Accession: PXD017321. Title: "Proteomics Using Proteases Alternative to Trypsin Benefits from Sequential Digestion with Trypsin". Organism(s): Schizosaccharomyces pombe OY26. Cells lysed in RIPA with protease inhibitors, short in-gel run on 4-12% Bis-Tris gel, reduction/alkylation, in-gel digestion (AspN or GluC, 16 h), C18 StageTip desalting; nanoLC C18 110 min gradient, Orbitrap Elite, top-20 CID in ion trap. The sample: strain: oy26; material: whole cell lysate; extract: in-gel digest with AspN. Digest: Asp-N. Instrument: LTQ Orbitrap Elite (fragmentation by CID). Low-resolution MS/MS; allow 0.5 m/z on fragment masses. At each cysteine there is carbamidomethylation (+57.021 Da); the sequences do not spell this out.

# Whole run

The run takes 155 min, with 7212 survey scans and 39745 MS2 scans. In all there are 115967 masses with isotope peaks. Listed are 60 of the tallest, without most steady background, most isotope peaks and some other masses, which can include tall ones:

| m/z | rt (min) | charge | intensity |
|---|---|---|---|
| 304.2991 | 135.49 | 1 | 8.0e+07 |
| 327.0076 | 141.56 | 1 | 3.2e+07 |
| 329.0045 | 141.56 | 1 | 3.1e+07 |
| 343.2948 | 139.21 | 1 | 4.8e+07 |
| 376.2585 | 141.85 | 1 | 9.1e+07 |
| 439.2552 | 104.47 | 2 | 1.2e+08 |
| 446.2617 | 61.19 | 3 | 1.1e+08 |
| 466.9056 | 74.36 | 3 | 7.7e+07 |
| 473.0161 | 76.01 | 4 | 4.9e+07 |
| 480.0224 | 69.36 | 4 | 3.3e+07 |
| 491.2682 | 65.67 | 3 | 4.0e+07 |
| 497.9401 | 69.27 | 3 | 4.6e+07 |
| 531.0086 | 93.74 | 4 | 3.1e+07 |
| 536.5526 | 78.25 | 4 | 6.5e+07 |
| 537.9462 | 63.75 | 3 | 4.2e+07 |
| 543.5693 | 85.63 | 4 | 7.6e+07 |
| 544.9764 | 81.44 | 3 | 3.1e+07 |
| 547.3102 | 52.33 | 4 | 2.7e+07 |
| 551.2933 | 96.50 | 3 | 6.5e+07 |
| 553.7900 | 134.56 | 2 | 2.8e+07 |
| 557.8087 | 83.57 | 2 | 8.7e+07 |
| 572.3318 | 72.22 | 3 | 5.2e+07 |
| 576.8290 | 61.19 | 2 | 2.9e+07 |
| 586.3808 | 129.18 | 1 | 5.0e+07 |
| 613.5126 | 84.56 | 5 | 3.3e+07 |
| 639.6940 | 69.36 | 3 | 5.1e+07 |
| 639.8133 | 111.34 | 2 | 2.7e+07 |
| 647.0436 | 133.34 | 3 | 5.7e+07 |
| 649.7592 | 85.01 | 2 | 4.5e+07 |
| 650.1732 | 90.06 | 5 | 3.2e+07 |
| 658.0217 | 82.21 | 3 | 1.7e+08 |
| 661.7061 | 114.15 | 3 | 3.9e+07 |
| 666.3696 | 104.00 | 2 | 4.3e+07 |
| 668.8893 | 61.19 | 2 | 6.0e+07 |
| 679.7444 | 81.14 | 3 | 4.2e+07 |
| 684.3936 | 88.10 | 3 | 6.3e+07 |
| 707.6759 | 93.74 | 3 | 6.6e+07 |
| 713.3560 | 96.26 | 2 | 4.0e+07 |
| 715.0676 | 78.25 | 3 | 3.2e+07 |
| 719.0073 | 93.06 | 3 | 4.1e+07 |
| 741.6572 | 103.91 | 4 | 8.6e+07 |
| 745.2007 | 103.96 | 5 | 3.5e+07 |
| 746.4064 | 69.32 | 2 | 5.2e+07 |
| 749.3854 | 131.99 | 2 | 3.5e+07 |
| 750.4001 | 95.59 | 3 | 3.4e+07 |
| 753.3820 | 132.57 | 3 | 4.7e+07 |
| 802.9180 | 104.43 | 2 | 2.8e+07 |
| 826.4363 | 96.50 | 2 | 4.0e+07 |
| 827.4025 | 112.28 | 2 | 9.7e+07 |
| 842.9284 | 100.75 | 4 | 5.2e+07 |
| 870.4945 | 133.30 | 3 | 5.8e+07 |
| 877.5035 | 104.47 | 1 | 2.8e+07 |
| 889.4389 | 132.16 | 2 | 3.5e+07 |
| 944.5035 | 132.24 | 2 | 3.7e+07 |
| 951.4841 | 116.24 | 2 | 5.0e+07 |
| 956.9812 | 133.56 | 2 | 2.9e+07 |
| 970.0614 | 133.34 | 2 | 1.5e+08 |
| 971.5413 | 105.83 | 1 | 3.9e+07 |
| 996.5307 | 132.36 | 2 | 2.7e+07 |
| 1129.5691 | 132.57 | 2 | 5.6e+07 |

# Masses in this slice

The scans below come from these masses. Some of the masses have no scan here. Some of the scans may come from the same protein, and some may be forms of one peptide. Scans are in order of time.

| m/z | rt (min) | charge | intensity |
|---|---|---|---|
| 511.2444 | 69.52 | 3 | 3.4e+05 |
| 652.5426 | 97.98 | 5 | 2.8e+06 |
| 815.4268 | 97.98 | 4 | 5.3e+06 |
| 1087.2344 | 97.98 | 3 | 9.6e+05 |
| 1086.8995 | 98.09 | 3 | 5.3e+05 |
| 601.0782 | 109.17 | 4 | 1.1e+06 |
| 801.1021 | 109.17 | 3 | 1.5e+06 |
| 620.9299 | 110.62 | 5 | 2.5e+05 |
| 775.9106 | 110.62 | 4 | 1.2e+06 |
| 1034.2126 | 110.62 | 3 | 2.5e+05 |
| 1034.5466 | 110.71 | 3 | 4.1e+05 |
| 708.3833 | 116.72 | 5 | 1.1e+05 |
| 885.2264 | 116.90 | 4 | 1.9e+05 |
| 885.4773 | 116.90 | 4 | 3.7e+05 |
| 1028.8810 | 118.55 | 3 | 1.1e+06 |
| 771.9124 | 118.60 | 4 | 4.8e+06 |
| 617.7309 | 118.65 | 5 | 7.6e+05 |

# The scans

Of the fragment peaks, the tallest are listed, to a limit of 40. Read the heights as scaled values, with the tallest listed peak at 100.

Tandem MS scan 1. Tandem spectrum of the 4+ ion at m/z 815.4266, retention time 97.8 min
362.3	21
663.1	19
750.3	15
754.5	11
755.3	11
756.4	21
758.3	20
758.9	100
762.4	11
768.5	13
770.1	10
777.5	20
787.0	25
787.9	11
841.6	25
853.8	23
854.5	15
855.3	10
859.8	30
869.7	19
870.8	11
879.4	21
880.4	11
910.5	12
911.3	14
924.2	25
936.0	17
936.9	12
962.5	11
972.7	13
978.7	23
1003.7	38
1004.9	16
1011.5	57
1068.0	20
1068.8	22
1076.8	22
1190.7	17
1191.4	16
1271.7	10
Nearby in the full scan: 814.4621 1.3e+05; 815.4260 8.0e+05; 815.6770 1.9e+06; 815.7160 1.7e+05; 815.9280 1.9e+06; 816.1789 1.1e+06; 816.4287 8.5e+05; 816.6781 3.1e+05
What each peak is:
y15^2+: 1003.7
y23^3+ or b9-H2O: 978.7
y3: 362.3
y7: 879.4
y16^2+: 1068.0
b21^3+: 869.7
y22^3+: 936.0
b19^2+: 1190.7
y14^2+: 910.5
y7 13C: 880.4
ID: DLPKDDAKLKEWIIEREWNPEYKPFV
Confidence: 0.90
Protein: NAD-dependent malic enzyme (mae2, P40375)

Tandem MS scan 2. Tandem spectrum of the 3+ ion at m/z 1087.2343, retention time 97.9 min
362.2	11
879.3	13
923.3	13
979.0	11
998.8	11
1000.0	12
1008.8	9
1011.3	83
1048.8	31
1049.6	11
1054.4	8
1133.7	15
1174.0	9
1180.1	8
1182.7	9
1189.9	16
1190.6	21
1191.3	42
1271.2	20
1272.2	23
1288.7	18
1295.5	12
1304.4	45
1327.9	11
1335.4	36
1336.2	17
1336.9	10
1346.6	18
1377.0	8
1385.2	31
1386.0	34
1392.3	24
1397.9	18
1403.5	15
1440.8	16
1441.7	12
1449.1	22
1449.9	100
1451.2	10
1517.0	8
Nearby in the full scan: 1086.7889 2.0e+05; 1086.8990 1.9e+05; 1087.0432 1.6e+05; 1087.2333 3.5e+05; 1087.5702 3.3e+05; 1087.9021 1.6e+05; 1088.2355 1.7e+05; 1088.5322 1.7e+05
What each peak is:
y24^3+: 1011.3
b22^2+: 1385.2
y25^3+: 1048.8
b23^2+: 1449.1
b19^2+: 1190.6
y20^2+: 1288.7
y22^2+: 1403.5
b18^2+: 1133.7
y7: 879.3
y3: 362.2
ID: DLPKDDAKLKEWIIEREWNPEYKPFV isolated at M+1
Confidence: 0.55
Protein: NAD-dependent malic enzyme (mae2, P40375), if the peptide is right

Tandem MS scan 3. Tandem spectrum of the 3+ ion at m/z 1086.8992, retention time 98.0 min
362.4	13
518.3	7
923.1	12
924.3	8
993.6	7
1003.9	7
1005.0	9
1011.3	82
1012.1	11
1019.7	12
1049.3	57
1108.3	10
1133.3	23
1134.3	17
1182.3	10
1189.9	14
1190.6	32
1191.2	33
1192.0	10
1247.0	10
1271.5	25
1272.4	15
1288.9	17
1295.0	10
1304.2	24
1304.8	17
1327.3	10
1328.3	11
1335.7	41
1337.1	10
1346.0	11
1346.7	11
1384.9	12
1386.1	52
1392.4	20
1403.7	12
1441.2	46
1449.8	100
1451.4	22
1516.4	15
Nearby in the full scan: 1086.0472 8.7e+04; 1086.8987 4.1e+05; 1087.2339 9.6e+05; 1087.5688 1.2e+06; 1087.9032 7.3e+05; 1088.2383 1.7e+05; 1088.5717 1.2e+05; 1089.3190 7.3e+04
Same neutral mass as scan 1, in a different charge state and at about the same time. Shared peaks include scan 1's b19^2+, y3 and y15^2+.
What each peak is:
y24^3+: 1011.3
b19^2+: 1190.6
b21^2+: 1304.2
y3: 362.4
y22^2+: 1403.7
y21^2+: 1346.0
y8: 993.6
y15^2+: 1003.9
b13^3+: 518.3
ID: DLPKDDAKLKEWIIEREWNPEYKPFV
Confidence: 0.90
Protein: NAD-dependent malic enzyme (mae2, P40375)

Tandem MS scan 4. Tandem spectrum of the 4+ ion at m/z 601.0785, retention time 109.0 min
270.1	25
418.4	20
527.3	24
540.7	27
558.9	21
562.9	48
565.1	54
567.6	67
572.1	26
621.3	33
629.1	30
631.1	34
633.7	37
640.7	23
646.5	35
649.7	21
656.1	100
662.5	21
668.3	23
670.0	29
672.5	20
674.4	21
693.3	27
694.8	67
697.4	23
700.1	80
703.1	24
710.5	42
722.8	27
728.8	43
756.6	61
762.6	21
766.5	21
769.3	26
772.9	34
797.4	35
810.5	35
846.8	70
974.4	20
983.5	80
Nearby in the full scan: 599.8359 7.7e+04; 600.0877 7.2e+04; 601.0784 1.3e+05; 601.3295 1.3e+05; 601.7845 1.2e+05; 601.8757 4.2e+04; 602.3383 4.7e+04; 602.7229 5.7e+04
What each peak is:
b18^3+: 656.1
b18^2+: 983.5
b15^2+: 846.8
b15^3+: 565.1
b20^3+: 728.8
y14^2+ or y7: 710.5
b11^2+: 633.7
b14^2+: 797.4
b9^2+: 527.3
b12^2+: 697.4
b7^2+: 418.4
ID: EISRHIVFAVLKQAVSEGMSTV
Confidence: 0.90
Protein: NAD-dependent malic enzyme (mae2, P40375)

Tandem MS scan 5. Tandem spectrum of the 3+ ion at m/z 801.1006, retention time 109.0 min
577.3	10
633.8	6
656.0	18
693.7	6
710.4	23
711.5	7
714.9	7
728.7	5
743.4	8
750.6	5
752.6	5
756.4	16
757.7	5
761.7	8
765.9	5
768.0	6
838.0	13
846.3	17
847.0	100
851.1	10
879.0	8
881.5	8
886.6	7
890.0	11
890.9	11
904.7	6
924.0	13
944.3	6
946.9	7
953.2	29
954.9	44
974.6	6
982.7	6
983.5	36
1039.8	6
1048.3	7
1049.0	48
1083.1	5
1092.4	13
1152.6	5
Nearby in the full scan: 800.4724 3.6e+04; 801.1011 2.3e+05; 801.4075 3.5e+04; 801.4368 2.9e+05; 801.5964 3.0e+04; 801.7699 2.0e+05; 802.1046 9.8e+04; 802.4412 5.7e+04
Same neutral mass as scan 4, at another charge and at about the same time. The peaks in common include scan 4's b15^2+, b18^2+ and b18^3+.
What each peak is:
b15^2+: 847.0
b19^2+: 1049.0
b17^2+: 954.9
b18^2+: 983.5
y7 or y14^2+: 710.4
b18^3+: 656.0
b15-NH3^2+ or b15-H2O^2+: 838.0
b20^2+: 1092.4
y17^2+ or b16^2+: 890.0
b10^2+: 577.3
b13^2+: 761.7
b8: 982.7
b10: 1152.6
ID: EISRHIVFAVLKQAVSEGMSTV
Confidence: 0.90
Protein: NAD-dependent malic enzyme (mae2, P40375)

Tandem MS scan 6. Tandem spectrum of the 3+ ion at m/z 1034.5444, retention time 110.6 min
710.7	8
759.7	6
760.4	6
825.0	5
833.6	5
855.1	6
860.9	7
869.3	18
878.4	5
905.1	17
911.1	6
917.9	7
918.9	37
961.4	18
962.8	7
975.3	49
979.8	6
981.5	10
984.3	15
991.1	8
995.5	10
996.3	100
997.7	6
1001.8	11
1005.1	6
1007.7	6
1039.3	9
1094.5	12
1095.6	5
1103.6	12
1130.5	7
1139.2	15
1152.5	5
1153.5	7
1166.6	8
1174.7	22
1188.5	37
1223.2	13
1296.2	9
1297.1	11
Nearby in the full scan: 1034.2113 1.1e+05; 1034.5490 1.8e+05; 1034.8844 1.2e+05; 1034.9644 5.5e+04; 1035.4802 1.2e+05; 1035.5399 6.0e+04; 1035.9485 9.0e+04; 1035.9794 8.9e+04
What each peak is:
y27^3+: 996.3
b17^2+: 975.3
b16^2+: 918.9
b21^2+: 1188.5
b15^2+: 869.3
b20^2+: 1139.2
b22-H2O^2+: 1223.2
b19-H2O^2+: 1094.5
b19^2+: 1103.6
b23^2+: 1297.1
b10-NH3: 1153.5
b13^2+: 760.4
y9-H2O: 878.4
ID: DLN[Deamidated]NAREISRHIVFAVLKQAVSEGM[Oxidation]STV
Confidence: 0.45
Close rivals: DLNN[Deamidated]AREISRHIVFAVLKQAVSEGM[Oxidation]STV, 0.35; DLNNAREISRHIVFAVLKQAVSEGM[Oxidation]STV isolated at M+1, 0.05
Protein: NAD-dependent malic enzyme (mae2, P40375)

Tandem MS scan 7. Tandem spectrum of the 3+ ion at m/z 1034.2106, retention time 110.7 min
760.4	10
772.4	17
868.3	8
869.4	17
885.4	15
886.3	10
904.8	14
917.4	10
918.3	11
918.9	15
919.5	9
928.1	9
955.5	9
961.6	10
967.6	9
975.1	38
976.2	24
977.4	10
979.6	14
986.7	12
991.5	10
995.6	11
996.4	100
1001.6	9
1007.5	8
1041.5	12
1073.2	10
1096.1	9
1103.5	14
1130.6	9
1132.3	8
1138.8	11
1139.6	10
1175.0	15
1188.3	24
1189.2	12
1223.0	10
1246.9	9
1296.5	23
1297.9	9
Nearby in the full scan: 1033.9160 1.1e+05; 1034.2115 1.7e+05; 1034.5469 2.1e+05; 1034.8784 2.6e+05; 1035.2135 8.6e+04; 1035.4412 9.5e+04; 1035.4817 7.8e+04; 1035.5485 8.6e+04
What each peak is:
y27^3+ or b9-NH3: 996.4
b17^2+: 975.1
b21^2+: 1188.3
b23^2+: 1296.5
b20^2+: 1138.8
y10-NH3: 1007.5
ID: DLNNAREISRHIVFAVLKQAVSEGM[Oxidation]STV
Confidence: 0.90
Protein: NAD-dependent malic enzyme (mae2, P40375)

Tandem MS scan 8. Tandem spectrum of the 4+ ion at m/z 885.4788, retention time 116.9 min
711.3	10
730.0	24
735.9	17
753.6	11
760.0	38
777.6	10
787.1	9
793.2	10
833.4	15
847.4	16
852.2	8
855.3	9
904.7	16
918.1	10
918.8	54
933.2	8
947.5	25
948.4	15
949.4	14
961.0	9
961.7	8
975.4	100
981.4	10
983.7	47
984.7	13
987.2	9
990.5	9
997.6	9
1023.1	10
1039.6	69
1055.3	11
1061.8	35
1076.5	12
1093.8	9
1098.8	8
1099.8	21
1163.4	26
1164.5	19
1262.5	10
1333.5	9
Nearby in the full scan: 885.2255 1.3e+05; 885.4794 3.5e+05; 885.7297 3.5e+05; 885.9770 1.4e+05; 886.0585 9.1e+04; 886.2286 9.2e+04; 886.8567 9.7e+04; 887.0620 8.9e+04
What each peak is:
b17^2+: 975.4
b16^2+: 918.8
b13^2+: 760.0
y11: 1163.4
y9: 947.5
y11 13C: 1164.5
b19^3+: 735.9
b14^2+: 833.4
y9 13C: 948.4
y10: 1076.5
b28^3+: 1023.1
y12: 1262.5
y13: 1333.5
y16^2+: 852.2
ID: DLNNAREISRHIVFAVLKQAVSEGMSTVDLPK isolated at M+1
Confidence: 0.90
Protein: NAD-dependent malic enzyme (mae2, P40375)

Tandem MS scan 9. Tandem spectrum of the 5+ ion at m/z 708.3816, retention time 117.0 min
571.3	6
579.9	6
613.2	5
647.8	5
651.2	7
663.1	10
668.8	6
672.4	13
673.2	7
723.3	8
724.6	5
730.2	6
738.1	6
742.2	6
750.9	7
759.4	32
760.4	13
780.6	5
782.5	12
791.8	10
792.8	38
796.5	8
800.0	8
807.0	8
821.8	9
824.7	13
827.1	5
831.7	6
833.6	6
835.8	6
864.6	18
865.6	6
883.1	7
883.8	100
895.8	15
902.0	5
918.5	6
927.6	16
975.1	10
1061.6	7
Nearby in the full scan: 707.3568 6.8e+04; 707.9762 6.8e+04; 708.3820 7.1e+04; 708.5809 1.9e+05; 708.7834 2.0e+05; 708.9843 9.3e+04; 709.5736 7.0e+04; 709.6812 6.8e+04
What each peak is:
b24^3+: 883.8
b21^3+: 792.8
y7: 759.4
b23^3+: 864.6
y6: 672.4
y7 13C: 760.4
b17^2+: 975.1
b22^3+: 821.8
y6 13C: 673.2
y5: 571.3
b16^2+: 918.5
ID: DLNNAREISRHIVFAVLKQAVSEGMSTVDLPK
Confidence: 0.90
Protein: NAD-dependent malic enzyme (mae2, P40375)

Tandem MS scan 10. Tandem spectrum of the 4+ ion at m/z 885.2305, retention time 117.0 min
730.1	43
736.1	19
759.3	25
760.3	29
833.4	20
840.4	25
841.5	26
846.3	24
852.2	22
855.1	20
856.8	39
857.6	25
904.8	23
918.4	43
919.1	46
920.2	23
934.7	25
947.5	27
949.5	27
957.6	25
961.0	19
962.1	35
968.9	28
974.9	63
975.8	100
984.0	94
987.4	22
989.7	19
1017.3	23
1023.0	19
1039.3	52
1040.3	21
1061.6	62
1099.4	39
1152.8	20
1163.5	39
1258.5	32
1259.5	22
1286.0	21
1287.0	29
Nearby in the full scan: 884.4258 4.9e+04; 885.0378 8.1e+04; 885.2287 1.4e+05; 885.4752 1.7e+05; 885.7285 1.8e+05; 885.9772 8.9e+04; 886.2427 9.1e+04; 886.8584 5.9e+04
Same neutral mass as scan 9, at another charge and at about the same time. Shared peaks include scan 9's b16^2+, b17^2+ and y7.
What each peak is:
b17^2+: 974.9
b18^2+: 1039.3
b16^2+: 918.4
y11: 1163.5
y9: 947.5
y7: 759.3
y16^2+: 852.2
b14^2+: 833.4
ID: DLNNAREISRHIVFAVLKQAVSEGMSTVDLPK
Confidence: 0.90
Protein: NAD-dependent malic enzyme (mae2, P40375)

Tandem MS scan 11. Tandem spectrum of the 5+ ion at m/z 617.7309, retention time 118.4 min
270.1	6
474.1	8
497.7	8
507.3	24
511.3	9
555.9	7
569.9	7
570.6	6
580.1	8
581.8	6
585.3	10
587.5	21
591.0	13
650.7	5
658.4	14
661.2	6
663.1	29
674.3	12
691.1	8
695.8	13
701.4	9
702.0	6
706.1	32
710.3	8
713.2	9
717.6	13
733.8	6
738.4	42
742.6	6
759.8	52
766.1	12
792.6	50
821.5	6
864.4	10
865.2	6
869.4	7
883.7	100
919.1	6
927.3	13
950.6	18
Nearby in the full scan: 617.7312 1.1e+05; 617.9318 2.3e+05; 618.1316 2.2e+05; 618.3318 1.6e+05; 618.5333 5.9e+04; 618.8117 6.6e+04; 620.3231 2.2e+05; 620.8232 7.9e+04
What each peak is:
b24^3+: 883.7
b13^2+ or b20^3+: 759.8
b21^3+: 792.6
b9^2+: 507.3
b25^3+: 927.3
b10^2+: 585.3
y14-H2O^2+ or b12-H2O^2+: 701.4
b5-NH3: 511.3
y7 or y14^2+: 710.3
ID: DLNNAREISRHIVFAVLKQAVSEGMSTV
Confidence: 0.90
Protein: NAD-dependent malic enzyme (mae2, P40375)

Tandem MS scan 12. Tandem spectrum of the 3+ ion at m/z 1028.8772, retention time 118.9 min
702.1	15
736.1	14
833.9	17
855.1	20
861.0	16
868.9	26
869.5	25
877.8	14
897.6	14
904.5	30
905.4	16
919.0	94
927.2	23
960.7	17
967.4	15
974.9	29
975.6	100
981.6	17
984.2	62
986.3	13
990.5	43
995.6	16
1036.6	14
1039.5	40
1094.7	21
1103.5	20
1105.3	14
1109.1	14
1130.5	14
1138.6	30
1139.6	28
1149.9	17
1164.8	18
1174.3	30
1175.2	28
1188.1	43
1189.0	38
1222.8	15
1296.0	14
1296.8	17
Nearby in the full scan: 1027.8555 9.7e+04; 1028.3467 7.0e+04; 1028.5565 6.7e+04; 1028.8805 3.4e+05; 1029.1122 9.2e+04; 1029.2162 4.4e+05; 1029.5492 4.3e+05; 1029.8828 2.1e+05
Relative to scan 7, the neutral mass is about 16.00 Da lighter. The peaks in common include scan 7's b17^2+, b20^2+ and b21^2+.
What each peak is:
b16^2+: 919.0
b21^2+: 1188.1
b18^2+: 1039.5
b20^2+: 1138.6
b17^2+: 974.9
b15^2+: 868.9
b19^2+: 1103.5
b9-H2O: 995.6
b22-H2O^2+: 1222.8
y19^2+: 1036.6
ID: DLNNAREISRHIVFAVLKQAVSEGMSTV
Confidence: 0.90
Protein: NAD-dependent malic enzyme (mae2, P40375)

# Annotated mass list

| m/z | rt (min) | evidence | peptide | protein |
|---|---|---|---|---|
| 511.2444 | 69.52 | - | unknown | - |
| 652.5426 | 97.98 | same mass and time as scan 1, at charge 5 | DLPKDDAKLKEWIIEREWNPEYKPFV | mae2 |
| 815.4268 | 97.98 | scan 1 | DLPKDDAKLKEWIIEREWNPEYKPFV | mae2 |
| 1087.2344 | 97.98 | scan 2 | DLPKDDAKLKEWIIEREWNPEYKPFV isolated at M+1 (uncertain) | mae2, if the peptide is right |
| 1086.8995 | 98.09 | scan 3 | DLPKDDAKLKEWIIEREWNPEYKPFV | mae2 |
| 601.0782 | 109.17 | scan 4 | EISRHIVFAVLKQAVSEGMSTV | mae2 |
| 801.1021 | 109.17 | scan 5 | EISRHIVFAVLKQAVSEGMSTV | mae2 |
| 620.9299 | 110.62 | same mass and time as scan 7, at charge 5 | DLNNAREISRHIVFAVLKQAVSEGM[Oxidation]STV | mae2 |
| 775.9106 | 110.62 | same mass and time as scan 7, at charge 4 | DLNNAREISRHIVFAVLKQAVSEGM[Oxidation]STV | mae2 |
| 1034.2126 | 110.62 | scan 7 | DLNNAREISRHIVFAVLKQAVSEGM[Oxidation]STV | mae2 |
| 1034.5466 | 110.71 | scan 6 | DLN[Deamidated]NAREISRHIVFAVLKQAVSEGM[Oxidation]STV (uncertain) | mae2 |
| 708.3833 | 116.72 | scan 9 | DLNNAREISRHIVFAVLKQAVSEGMSTVDLPK | mae2 |
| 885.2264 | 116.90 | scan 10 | DLNNAREISRHIVFAVLKQAVSEGMSTVDLPK | mae2 |
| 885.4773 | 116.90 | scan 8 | DLNNAREISRHIVFAVLKQAVSEGMSTVDLPK isolated at M+1 | mae2 |
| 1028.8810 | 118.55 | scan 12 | DLNNAREISRHIVFAVLKQAVSEGMSTV | mae2 |
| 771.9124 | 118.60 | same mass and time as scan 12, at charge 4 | DLNNAREISRHIVFAVLKQAVSEGMSTV | mae2 |
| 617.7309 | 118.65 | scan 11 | DLNNAREISRHIVFAVLKQAVSEGMSTV | mae2 |

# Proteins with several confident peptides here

- Scans 1, 3, 4, 5, 6, 7, 8, 9, 10, 11 and 12: 4 peptides of NAD-dependent malic enzyme (mae2, P40375). These scans cover residues 512-565 of its 565 residues. Scan 2 may belong here too.